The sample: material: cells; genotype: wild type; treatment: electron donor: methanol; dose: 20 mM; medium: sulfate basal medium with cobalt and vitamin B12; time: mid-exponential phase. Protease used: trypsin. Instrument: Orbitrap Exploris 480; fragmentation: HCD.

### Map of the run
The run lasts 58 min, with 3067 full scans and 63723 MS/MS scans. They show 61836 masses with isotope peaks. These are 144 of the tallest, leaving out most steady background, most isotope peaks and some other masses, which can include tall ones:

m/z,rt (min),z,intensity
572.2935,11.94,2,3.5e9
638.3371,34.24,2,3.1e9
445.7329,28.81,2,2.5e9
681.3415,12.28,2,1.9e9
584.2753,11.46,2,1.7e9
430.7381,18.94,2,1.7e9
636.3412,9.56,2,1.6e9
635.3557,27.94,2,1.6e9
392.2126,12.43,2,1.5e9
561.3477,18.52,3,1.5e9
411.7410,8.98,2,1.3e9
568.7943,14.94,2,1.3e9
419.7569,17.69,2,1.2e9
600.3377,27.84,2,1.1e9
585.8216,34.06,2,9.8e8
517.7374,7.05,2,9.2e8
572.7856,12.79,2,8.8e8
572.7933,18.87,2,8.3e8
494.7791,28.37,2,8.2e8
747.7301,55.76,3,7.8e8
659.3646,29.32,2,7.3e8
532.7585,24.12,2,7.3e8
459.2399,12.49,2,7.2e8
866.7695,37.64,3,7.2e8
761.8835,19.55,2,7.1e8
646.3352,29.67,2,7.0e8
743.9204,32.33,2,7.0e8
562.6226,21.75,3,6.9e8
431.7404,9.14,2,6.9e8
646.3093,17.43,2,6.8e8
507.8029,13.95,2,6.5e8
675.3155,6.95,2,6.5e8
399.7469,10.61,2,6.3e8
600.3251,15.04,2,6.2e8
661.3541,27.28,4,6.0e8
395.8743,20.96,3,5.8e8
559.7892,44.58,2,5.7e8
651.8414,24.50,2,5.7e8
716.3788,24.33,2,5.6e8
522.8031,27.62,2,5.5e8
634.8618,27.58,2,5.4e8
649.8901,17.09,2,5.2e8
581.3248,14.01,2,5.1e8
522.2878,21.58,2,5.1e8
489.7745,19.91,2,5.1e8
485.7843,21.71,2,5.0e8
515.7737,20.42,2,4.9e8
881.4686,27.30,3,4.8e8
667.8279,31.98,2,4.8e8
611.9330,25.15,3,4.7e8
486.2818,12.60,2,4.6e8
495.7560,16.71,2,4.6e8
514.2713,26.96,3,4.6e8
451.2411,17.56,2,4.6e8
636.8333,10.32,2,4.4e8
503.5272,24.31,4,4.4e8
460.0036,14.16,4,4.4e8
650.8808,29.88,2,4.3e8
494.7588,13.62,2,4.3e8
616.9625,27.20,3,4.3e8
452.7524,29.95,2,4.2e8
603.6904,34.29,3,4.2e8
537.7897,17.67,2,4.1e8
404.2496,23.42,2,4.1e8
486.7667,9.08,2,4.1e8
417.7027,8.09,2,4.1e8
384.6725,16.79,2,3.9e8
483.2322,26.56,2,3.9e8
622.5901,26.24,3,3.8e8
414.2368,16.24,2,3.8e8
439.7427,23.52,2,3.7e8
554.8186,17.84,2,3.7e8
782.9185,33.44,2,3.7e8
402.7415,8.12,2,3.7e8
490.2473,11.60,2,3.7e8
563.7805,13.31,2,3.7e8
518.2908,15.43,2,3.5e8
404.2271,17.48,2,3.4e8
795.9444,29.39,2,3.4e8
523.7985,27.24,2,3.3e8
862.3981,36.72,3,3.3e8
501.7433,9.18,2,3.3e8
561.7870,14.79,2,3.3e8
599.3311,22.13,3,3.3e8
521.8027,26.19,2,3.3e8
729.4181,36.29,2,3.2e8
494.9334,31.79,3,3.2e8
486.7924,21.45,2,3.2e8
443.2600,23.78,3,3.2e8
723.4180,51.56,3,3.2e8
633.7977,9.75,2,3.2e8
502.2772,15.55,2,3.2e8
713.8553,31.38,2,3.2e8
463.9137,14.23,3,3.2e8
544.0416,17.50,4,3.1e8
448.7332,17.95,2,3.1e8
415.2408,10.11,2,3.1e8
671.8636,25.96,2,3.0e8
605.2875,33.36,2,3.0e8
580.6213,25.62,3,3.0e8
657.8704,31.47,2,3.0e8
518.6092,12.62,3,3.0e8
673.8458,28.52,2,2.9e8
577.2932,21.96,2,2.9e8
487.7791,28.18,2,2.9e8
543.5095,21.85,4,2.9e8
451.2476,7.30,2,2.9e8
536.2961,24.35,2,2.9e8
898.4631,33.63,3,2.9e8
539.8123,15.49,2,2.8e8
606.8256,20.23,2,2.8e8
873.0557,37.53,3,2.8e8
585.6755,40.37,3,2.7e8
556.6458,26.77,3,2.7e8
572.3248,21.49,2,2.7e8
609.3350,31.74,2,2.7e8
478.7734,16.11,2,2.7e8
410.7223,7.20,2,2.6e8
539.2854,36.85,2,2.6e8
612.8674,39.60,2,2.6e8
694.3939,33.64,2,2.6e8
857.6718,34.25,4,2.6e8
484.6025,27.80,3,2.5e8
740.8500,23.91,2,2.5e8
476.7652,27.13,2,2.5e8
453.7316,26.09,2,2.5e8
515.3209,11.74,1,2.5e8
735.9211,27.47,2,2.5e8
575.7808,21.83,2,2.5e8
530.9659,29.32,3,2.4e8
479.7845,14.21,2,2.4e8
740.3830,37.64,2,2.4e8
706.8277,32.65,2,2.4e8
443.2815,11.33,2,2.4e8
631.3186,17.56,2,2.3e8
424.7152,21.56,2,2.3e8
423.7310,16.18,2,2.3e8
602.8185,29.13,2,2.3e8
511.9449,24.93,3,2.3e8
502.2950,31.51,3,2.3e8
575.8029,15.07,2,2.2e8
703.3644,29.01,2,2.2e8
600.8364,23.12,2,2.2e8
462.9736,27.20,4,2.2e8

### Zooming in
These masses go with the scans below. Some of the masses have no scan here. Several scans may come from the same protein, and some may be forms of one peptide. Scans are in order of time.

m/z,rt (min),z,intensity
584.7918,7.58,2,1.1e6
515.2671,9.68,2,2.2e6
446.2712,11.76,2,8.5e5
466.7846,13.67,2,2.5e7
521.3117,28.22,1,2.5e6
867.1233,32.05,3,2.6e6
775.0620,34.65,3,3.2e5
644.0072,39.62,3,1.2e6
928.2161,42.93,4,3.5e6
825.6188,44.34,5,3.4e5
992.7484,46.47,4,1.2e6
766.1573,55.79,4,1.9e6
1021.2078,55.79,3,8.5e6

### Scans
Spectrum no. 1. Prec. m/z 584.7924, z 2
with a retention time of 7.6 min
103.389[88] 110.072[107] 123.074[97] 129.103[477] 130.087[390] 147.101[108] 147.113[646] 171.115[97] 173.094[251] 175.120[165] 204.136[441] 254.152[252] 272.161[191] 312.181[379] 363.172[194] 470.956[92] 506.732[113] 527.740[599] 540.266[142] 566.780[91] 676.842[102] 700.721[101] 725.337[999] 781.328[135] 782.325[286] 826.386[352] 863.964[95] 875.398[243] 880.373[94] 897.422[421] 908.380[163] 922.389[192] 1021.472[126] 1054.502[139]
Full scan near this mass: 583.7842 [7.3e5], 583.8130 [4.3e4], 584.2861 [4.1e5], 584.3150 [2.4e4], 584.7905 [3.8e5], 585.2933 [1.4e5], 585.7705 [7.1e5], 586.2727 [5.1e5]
Peak identities: 725.337 -> y6 | 897.422 -> y8 | 312.181 -> y2 | 826.386 -> y7 | 254.152 -> b3-H2O | 173.094 -> b2 | 363.172 -> y6^2 | 272.161 -> b3 | 175.120 -> y1 | 540.266 -> y10-H2O^2 | 110.072 -> imm. H | 171.115 -> int(VA)
Possible peptides:
1. ATVATPSNDHR [99%]
From: Glutamine synthetase type III (C3Y92_15645, A0A4P6HNE3, Solidesulfovibrio carbinolicus)

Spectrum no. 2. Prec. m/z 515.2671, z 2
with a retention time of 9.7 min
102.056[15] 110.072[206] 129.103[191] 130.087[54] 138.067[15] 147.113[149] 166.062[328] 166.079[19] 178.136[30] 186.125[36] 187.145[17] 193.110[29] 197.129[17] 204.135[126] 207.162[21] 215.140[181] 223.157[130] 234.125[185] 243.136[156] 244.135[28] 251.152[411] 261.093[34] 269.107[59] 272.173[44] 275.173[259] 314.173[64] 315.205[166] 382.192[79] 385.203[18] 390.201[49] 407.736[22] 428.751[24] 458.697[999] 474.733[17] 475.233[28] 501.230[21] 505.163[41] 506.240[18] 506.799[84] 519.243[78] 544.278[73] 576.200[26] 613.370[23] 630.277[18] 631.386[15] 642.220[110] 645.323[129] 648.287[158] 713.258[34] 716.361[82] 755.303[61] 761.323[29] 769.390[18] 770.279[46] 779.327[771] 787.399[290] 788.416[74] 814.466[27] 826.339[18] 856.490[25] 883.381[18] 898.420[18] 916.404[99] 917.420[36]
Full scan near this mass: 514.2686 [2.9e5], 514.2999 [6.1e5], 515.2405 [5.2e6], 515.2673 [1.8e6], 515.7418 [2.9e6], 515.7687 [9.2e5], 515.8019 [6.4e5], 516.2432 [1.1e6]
Peak identities: 787.399 -> y9 | 129.103 -> y1-H2O | 215.140 -> a2 | 315.205 -> y3 | 243.136 -> b2 | 147.113 -> y1 | 645.323 -> y7 | 716.361 -> y8 | 544.278 -> y6 | 314.173 -> b3 | 130.087 -> y1-NH3 | 769.390 -> y9-H2O | 102.056 -> imm. E
Possible peptides:
1. LEAATGGDPAK [99%]
From: Glutamine synthetase type III (C3Y92_15645, A0A4P6HNE3, Solidesulfovibrio carbinolicus)
Looks chimeric with: IHMEEDAGK (2+, m/z 515.24): 204.135 -> y2 | 251.152 -> b2 | 275.173 -> y3 | 382.192 -> b3 | 390.201 -> y4 | 519.243 -> y5 | 648.287 -> y6 | 755.303 -> b6 | 779.327 -> y7 | 826.339 -> b7

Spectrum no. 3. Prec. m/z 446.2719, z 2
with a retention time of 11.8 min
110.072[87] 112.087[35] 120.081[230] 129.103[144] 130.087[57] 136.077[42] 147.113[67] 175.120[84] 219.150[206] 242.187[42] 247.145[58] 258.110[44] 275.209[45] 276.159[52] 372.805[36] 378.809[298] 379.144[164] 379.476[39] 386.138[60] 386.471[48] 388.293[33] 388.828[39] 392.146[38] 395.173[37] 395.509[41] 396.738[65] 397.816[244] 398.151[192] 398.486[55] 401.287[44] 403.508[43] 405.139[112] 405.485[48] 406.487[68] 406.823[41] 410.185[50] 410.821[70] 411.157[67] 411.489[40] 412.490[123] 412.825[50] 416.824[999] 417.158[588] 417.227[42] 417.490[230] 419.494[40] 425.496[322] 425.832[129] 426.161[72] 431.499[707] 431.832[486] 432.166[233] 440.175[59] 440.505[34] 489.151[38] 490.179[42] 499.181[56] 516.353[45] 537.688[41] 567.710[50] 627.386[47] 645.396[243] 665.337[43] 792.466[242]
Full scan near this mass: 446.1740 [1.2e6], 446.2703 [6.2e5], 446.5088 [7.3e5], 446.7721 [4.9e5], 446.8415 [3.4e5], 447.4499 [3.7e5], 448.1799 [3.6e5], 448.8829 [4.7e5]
Peak identities: 645.396 -> y5 | 792.466 -> y6 | 120.081 -> imm. F | 219.150 -> a2 | 129.103 -> y1-H2O | 147.113 -> y1 | 396.738 -> y6^2 | 247.145 -> b2 | 130.087 -> y1-NH3 | 627.386 -> y5-H2O | 516.353 -> y4 | 275.209 -> y2 | 388.293 -> y3
Possible peptides:
1. VFEQIKK [95%]
From: Glutamine synthetase type III (C3Y92_15645, A0A4P6HNE3, Solidesulfovibrio carbinolicus)

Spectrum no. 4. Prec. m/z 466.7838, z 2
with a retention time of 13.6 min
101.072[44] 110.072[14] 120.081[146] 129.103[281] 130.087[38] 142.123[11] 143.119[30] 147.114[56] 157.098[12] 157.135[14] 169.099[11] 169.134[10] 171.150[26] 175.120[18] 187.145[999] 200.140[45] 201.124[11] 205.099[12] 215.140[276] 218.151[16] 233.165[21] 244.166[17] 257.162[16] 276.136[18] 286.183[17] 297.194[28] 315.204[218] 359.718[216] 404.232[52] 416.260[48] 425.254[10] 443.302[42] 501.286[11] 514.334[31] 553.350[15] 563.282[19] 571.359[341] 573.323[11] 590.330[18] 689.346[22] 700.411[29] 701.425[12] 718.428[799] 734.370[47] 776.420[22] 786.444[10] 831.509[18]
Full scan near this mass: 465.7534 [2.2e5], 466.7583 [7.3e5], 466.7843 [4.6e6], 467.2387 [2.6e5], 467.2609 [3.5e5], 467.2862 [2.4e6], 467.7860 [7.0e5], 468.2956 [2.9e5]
Peak identities: 187.145 -> a2 | 718.428 -> y7 | 571.359 -> y6 | 129.103 -> y1-H2O | 215.140 -> b2 | 315.204 -> y3 | 359.718 -> y7^2 | 120.081 -> imm. F | 147.114 -> y1 | 404.232 -> int(FGAK) | 416.260 -> y8^2 | 200.140 -> y2-H2O | 443.302 -> y4 | 130.087 -> y1-NH3 | 514.334 -> y5 | 297.194 -> y3-H2O | 276.136 -> int(FGA) | 831.509 -> y8 | 286.183 -> y6^2 | 218.151 -> y2 | 257.162 -> int(GAK) | 205.099 -> int(FG) | 201.124 -> y2-NH3 | 169.099 -> int(PA)
Possible peptides:
1. TLFGAKPAK [99%]
From: Glutamine synthetase type III (C3Y92_15645, A0A4P6HNE3, Solidesulfovibrio carbinolicus)

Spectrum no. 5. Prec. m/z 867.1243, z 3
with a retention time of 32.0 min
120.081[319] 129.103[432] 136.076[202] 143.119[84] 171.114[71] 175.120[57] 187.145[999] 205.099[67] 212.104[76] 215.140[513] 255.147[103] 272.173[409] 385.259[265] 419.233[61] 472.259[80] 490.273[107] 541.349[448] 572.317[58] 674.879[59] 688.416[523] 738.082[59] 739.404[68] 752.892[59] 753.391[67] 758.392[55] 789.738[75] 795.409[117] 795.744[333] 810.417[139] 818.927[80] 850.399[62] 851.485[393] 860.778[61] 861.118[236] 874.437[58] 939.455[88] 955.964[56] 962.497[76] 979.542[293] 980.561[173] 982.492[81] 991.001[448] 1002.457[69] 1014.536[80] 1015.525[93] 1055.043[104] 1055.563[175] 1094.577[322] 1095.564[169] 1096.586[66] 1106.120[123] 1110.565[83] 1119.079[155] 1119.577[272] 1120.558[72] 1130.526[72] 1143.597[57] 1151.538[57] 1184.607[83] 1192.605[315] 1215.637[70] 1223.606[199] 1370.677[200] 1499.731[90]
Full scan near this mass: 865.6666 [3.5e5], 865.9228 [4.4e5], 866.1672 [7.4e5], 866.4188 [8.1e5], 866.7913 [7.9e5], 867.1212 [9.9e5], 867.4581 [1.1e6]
Peak identities: 187.145 -> a2 | 688.416 -> y6 | 215.140 -> b2 | 541.349 -> y5 | 991.001 -> y17^2 | 272.173 -> y2 | 851.485 -> y7 | 795.744 -> y21^3 13C | 1094.577 -> y9 | 120.081 -> imm. F | 1192.605 -> y21^2 | 979.542 -> y8 | 1119.577 -> y20^2 13C | 385.259 -> y3 | 861.118 -> precursor-NH3^3 | 136.076 -> imm. Y | 1370.677 -> y11 | 1223.606 -> y10 | 1119.079 -> y20^2 | 810.417 -> b15^2 | 795.409 -> y21^3 | 490.273 -> b5 | 1055.043 -> y18^2 | 255.147 -> y2-NH3 | 1499.731 -> y12 | 1110.565 -> y20-NH3^2 | 982.492 -> y17-NH3^2 | 472.259 -> b5-H2O | 962.497 -> y8-NH3 | 205.099 -> int(FG) | 753.391 -> b14^2 13C | 860.778 -> precursor-H2O^3 | 419.233 -> b4 | 752.892 -> b14^2 | 874.437 -> b16^2 | 175.120 -> y1 | 955.964 -> b17^2
Possible peptides:
1. TLFGAKPAKGQEFEDQYFGVIPR at M+1 [99%]
From: Glutamine synthetase type III (C3Y92_15645, A0A4P6HNE3, Solidesulfovibrio carbinolicus)

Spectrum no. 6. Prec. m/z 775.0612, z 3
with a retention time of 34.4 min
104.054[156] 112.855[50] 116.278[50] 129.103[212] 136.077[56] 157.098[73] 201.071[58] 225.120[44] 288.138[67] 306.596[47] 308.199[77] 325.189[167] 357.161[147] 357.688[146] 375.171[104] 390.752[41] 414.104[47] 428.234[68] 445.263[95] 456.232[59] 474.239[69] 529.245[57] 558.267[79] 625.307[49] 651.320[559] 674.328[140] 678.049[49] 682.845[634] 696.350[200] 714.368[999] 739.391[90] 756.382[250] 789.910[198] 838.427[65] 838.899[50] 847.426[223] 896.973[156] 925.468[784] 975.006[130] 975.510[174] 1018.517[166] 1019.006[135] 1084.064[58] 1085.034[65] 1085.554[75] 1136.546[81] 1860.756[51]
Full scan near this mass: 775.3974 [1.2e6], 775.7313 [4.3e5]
Peak identities: 714.368 -> y6 | 925.468 -> y17^2 | 682.845 -> y12^2 | 651.320 -> int(PPLPMD) | 847.426 -> y15^2 | 129.103 -> a2 | 696.350 -> y6-H2O | 789.910 -> y14^2 | 975.510 -> y18^2 13C | 1018.517 -> y19^2 | 104.054 -> imm. M | 357.161 -> b4-H2O | 357.688 -> y6^2 | 674.328 -> y12-NH3^2 | 975.006 -> y18^2 | 375.171 -> b4 | 445.263 -> y3 | 739.391 -> y13^2 | 308.199 -> int(LPP) | 157.098 -> b2 | 474.239 -> b5 | 428.234 -> y3-NH3 | 288.138 -> b3 | 838.427 -> y15-H2O^2 | 456.232 -> b5-H2O | 529.245 -> y9^2 | 838.899 -> y15-NH3^2 | 625.307 -> y11-H2O^2
Possible peptides:
1. GVMSVGVDTLPPLPMDPGDRNR [99%]
From: Glutamine synthetase type III (C3Y92_15645, A0A4P6HNE3, Solidesulfovibrio carbinolicus)

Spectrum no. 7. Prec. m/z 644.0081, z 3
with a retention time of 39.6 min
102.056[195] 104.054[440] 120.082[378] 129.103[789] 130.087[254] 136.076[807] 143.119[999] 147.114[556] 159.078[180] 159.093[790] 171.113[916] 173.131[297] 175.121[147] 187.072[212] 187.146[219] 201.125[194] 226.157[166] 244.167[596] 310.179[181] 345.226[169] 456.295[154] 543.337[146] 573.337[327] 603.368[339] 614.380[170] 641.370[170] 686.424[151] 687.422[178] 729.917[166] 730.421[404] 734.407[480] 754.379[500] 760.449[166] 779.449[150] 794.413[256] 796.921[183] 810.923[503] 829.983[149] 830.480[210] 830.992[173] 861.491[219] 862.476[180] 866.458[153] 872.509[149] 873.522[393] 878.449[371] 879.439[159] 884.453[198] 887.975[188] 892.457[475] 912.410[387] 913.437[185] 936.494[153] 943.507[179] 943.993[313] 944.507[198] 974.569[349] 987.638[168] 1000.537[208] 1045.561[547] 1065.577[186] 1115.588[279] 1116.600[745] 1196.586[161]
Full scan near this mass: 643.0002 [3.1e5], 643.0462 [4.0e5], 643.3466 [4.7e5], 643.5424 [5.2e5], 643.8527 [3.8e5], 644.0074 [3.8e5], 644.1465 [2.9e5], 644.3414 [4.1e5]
Peak identities: 136.076 -> imm. Y | 129.103 -> y1-H2O | 147.114 -> y1 | 810.923 -> b13^2 | 754.379 -> b12^2 | 734.407 -> b6 | 892.457 -> b14^2 | 104.054 -> imm. M | 120.082 -> imm. F | 878.449 -> y14-H2O^2 | 603.368 -> b5 | 130.087 -> y1-NH3 | 102.056 -> imm. E | 1065.577 -> y8 | 310.179 -> y2 | 456.295 -> b4
Possible peptides:
1. RVLSFMMEVERELYK [99%]
From: Glutamine synthetase type III (C3Y92_15645, A0A4P6HNE3, Solidesulfovibrio carbinolicus)

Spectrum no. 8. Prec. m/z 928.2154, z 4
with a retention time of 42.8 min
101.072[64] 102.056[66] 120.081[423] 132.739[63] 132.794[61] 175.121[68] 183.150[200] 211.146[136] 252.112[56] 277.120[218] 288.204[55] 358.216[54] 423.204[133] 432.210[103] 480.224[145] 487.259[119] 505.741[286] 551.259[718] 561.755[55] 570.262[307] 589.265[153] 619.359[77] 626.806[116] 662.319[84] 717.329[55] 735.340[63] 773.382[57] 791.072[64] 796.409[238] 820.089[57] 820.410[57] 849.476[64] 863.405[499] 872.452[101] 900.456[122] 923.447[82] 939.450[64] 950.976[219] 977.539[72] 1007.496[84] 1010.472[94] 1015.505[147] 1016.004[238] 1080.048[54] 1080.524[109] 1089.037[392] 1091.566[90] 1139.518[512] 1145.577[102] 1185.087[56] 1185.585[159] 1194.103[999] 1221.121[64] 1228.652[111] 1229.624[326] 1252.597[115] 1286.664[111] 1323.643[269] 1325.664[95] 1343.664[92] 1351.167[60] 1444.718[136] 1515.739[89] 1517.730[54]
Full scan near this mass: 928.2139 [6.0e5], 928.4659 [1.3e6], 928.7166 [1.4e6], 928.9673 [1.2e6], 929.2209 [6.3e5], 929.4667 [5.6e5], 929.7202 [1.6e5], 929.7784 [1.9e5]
Peak identities: 1194.103 -> y21^2 | 551.259 -> b5 | 1139.518 -> b10 | 863.405 -> b8 | 120.081 -> imm. F | 1089.037 -> y19^2 | 1229.624 -> y22^2 | 570.262 -> b10^2 | 505.741 -> b9^2 | 1323.643 -> b12 | 796.409 -> y21^3 | 1016.004 -> y18^2 13C | 950.976 -> y17^2 | 277.120 -> int(FE) | 183.150 -> int(PI-CO) | 1185.585 -> y21-NH3^2 | 589.265 -> int(PSQFE) | 1015.505 -> y18^2 | 480.224 -> b4 | 211.146 -> int(PI) | 1444.718 -> y12 | 423.204 -> b8-H2O^2 | 900.456 -> y16^2 | 487.259 -> int(PIFE) | 626.806 -> b11^2 | 1252.597 -> b11 | 1228.652 -> y10 | 1080.524 -> y19-NH3^2 | 432.210 -> b8^2 | 1145.577 -> y20^2 | 1325.664 -> y11-H2O | 1010.472 -> b9 | 1343.664 -> y11 | 1091.566 -> y9 | 1515.739 -> y13 | 662.319 -> b12^2 | 619.359 -> y5 | 977.539 -> y8 | 175.121 -> y1 | 102.056 -> imm. E | 1221.121 -> y22-NH3^2 | 101.072 -> imm. Q | 849.476 -> y7 | 735.340 -> b7 | 820.089 -> y22^3 | 252.112 -> b2 | 1185.087 -> y21-H2O^2 | 288.204 -> y2 | 717.329 -> b7-H2O | 561.755 -> b10-NH3^2 | 358.216 -> int(PIF)
Possible peptides:
1. HNEVAPSQFEIAPIFETGNLATDHNQMVMTVLR [99%]
From: Glutamine synthetase type III (C3Y92_15645, A0A4P6HNE3, Solidesulfovibrio carbinolicus)

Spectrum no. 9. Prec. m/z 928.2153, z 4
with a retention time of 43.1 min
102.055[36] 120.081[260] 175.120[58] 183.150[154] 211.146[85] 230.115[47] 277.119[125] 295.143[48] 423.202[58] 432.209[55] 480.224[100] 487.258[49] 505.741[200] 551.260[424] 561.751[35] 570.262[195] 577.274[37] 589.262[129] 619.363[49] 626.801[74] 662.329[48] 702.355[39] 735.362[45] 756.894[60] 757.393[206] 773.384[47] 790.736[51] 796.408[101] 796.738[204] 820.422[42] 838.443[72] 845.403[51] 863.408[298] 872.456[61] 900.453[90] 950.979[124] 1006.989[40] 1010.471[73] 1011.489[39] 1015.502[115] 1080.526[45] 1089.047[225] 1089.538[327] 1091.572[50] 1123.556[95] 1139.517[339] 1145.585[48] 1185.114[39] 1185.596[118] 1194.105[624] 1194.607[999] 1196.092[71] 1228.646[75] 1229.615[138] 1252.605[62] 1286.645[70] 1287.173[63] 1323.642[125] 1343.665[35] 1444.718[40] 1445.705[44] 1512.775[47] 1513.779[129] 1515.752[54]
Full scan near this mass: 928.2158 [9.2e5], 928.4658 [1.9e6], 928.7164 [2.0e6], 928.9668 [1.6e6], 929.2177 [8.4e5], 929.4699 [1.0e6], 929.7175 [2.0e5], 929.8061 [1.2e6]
The same precursor as scan 8 and at about the same time. The peaks in common include that scan's y16^2, y17^2, y18^2, y19^2, y20^2, y21^2, y21^3 and y22^2.
Peak identities: 1194.607 -> y21^2 13C | 1194.105 -> y21^2 | 551.260 -> b5 | 1139.517 -> b10 | 1089.538 -> b20-NH3^2 | 863.408 -> b8 | 120.081 -> imm. F | 1089.047 -> y19^2 | 796.738 -> y21^3 13C | 505.741 -> b9^2 | 570.262 -> b10^2 | 183.150 -> int(PI-CO) | 1229.615 -> y22^2 | 589.262 -> int(PSQFE) | 1323.642 -> b12 | 277.119 -> int(FE) | 950.979 -> y17^2 | 1185.596 -> y21-NH3^2 | 1015.502 -> y18^2 | 796.408 -> y21^3 | 480.224 -> b4 | 900.453 -> y16^2 | 211.146 -> int(PI) | 1228.646 -> y10 | 626.801 -> b11^2 | 1010.471 -> b9 | 1252.605 -> b11 | 175.120 -> y1 | 423.202 -> b8-H2O^2 | 432.209 -> b8^2 | 1515.752 -> y13 | 845.403 -> b8-H2O | 1091.572 -> y9 | 487.258 -> int(PIFE) | 619.363 -> y5 | 1145.585 -> y20^2 | 662.329 -> b12^2 | 1080.526 -> y19-NH3^2 | 1444.718 -> y12 | 1006.989 -> y18-NH3^2 | 1185.114 -> y21-H2O^2 | 702.355 -> int(PSQFEI) | 102.055 -> imm. E | 561.751 -> b10-NH3^2 | 1343.665 -> y11
Possible peptides:
1. HNEVAPSQFEIAPIFETGNLATDHNQMVMTVLR [99%]
From: Glutamine synthetase type III (C3Y92_15645, A0A4P6HNE3, Solidesulfovibrio carbinolicus)

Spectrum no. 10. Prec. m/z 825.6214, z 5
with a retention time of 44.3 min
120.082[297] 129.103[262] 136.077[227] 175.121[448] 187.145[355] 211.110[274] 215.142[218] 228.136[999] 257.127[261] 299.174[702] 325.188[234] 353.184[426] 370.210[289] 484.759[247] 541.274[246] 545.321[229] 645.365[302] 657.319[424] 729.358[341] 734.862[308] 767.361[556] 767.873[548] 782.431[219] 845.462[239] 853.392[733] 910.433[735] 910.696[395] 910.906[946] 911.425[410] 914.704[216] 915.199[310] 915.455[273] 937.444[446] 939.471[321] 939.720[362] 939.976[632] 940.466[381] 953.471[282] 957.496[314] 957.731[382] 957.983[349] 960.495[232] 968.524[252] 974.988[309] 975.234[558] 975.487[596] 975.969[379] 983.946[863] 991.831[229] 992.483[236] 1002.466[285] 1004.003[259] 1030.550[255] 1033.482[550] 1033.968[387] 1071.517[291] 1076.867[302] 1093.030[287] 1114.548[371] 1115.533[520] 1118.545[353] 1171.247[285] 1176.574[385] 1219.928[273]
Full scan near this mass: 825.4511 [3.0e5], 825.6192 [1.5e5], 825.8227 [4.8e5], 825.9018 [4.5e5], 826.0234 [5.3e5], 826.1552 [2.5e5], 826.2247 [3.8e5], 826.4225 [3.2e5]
Peak identities: 228.136 -> b2 | 983.946 -> y17^2 | 853.392 -> y15^2 | 299.174 -> b3 | 767.361 -> y13^2 | 1033.482 -> y18^2 | 175.121 -> y1 | 353.184 -> b4-NH3 | 657.319 -> y11^2 | 1176.574 -> y31^3 | 1114.548 -> y29^3 | 1118.545 -> y20^2 | 645.365 -> y6 | 1076.867 -> y28^3 | 120.082 -> imm. F | 370.210 -> b4 | 953.471 -> y25^3 | 211.110 -> b2-NH3 | 257.127 -> int(NAA) | 968.524 -> y8 | 484.759 -> y8^2 | 136.077 -> imm. Y | 782.431 -> y7
Possible peptides:
1. LNAAVQSVIQEIIKEHDAVVFNGDGYSEEWHAEAAKR [90%]
From: Glutamine synthetase type III (C3Y92_15645, A0A4P6HNE3, Solidesulfovibrio carbinolicus)

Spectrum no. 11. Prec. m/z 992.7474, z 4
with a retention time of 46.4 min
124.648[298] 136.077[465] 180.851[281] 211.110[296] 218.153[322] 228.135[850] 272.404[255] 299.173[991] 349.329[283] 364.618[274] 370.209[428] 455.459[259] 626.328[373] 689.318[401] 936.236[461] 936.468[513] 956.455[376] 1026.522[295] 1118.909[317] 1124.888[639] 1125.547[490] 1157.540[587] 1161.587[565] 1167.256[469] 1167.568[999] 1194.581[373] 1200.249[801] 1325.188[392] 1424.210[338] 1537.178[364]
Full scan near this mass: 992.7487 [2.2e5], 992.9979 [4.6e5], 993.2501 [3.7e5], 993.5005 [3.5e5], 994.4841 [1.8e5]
Relative to scan 10, the neutral mass is about 156.11 Da lighter. Recurring here: scan 10's b2, b3 and b4. Moved by the same mass, divided by the ion's charge: that scan's y7 to 626.328 (y6 here), y13^2 to 689.318 (y12^2 here).
Peak identities: 299.173 -> b3 | 228.135 -> b2 | 1200.249 -> y32^3 | 1157.540 -> y10 | 1167.256 -> y31^3 | 136.077 -> imm. Y | 370.209 -> b4 | 689.318 -> y12^2 | 626.328 -> y6 | 218.153 -> y2 | 211.110 -> b2-NH3
Possible peptides:
1. LNAAVQSVIQEIIKEHDAVVFNGDGYSEEWHAEAAK [60%]
From: Glutamine synthetase type III (C3Y92_15645, A0A4P6HNE3, Solidesulfovibrio carbinolicus), if the peptide is right

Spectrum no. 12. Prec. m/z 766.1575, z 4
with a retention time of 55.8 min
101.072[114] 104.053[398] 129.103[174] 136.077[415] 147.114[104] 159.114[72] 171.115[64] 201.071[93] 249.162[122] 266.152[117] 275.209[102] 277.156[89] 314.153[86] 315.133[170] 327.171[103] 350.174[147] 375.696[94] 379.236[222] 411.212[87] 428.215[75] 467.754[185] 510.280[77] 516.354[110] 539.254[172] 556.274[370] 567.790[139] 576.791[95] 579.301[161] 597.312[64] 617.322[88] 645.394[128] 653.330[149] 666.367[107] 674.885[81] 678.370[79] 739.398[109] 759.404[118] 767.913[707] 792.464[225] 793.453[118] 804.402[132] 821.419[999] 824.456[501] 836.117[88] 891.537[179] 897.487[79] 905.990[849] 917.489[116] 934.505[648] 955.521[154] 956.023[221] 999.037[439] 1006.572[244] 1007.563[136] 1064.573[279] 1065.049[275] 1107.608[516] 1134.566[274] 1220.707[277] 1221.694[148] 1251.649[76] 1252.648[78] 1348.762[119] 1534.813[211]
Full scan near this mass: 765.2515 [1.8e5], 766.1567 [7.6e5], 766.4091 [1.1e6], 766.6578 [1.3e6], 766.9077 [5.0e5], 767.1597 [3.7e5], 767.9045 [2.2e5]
Compared with scan 3, this peptide measures about 2170.07 Da heavier. The peaks in common include that scan's y1, y2, y4, y5 and y6.
Peak identities: 821.419 -> b9 | 905.990 -> y15^2 | 767.913 -> y13^2 | 934.505 -> b10 | 1107.608 -> y9 | 824.456 -> y14^2 | 999.037 -> y17^2 | 136.077 -> imm. Y | 104.053 -> imm. M | 556.274 -> b6 | 1064.573 -> y18^2 | 1220.707 -> y10 | 1134.566 -> b12-H2O | 1006.572 -> y8 | 792.464 -> y6 | 379.236 -> int(PPAI) | 956.023 -> y16^2 13C | 1534.813 -> y13 | 891.537 -> y7 | 129.103 -> y1-H2O | 539.254 -> b6-NH3 | 315.133 -> int(ANE) | 955.521 -> y16^2 | 653.330 -> b7 | 350.174 -> int(SVY) | 804.402 -> b9-NH3 | 645.394 -> y5 | 249.162 -> int(YL-CO) | 1348.762 -> y11 | 759.404 -> y13-NH3^2 | 266.152 -> int(APP) | 917.489 -> b10-NH3 | 101.072 -> imm. Q | 516.354 -> y4 | 739.398 -> y12^2 | 666.367 -> y17^3 | 147.114 -> y1 | 275.209 -> y2 | 277.156 -> int(YL) | 836.117 -> y22^3 | 674.885 -> y11^2 | 897.487 -> y15-NH3^2 | 1252.648 -> b13 13C | 510.280 -> int(PPAIM) | 1251.649 -> b13 | 428.215 -> int(LGEQ) | 171.115 -> b2 | 597.312 -> int(PPAIMS)
Possible peptides:
1. LGANEAPPAIMSVYLGEQLTDVFEQIKK [99%]
From: Glutamine synthetase type III (C3Y92_15645, A0A4P6HNE3, Solidesulfovibrio carbinolicus)

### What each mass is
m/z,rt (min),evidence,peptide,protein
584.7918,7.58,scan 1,ATVATPSNDHR,Glutamine synthetase type III (A0A4P6HNE3)
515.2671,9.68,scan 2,LEAATGGDPAK,Glutamine synthetase type III (A0A4P6HNE3)
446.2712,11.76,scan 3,VFEQIKK,Glutamine synthetase type III (A0A4P6HNE3)
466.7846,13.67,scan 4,TLFGAKPAK,Glutamine synthetase type III (A0A4P6HNE3)
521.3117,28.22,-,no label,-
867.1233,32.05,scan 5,TLFGAKPAKGQEFEDQYFGVIPR at M+1,Glutamine synthetase type III (A0A4P6HNE3)
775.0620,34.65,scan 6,GVMSVGVDTLPPLPMDPGDRNR,Glutamine synthetase type III (A0A4P6HNE3)
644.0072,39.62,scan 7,RVLSFMMEVERELYK,Glutamine synthetase type III (A0A4P6HNE3)
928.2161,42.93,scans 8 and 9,HNEVAPSQFEIAPIFETGNLATDHNQMVMTVLR,Glutamine synthetase type III (A0A4P6HNE3)
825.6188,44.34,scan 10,LNAAVQSVIQEIIKEHDAVVFNGDGYSEEWHAEAAKR,Glutamine synthetase type III (A0A4P6HNE3)
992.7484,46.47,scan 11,LNAAVQSVIQEIIKEHDAVVFNGDGYSEEWHAEAAK (uncertain),"Glutamine synthetase type III (A0A4P6HNE3), if the peptide is right"
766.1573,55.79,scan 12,LGANEAPPAIMSVYLGEQLTDVFEQIKK,Glutamine synthetase type III (A0A4P6HNE3)
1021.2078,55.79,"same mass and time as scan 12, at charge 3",LGANEAPPAIMSVYLGEQLTDVFEQIKK,Glutamine synthetase type III (A0A4P6HNE3)

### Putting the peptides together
- Scans 1, 2, 3, 4, 5, 6, 7, 8, 9, 10 and 12: 10 peptides of Glutamine synthetase type III (C3Y92_15645, A0A4P6HNE3, Solidesulfovibrio carbinolicus). These scans cover residues 247-284, 293-325, 397-435, 445-466 and 510-557 of its 726 residues. Scan 11 may belong here too.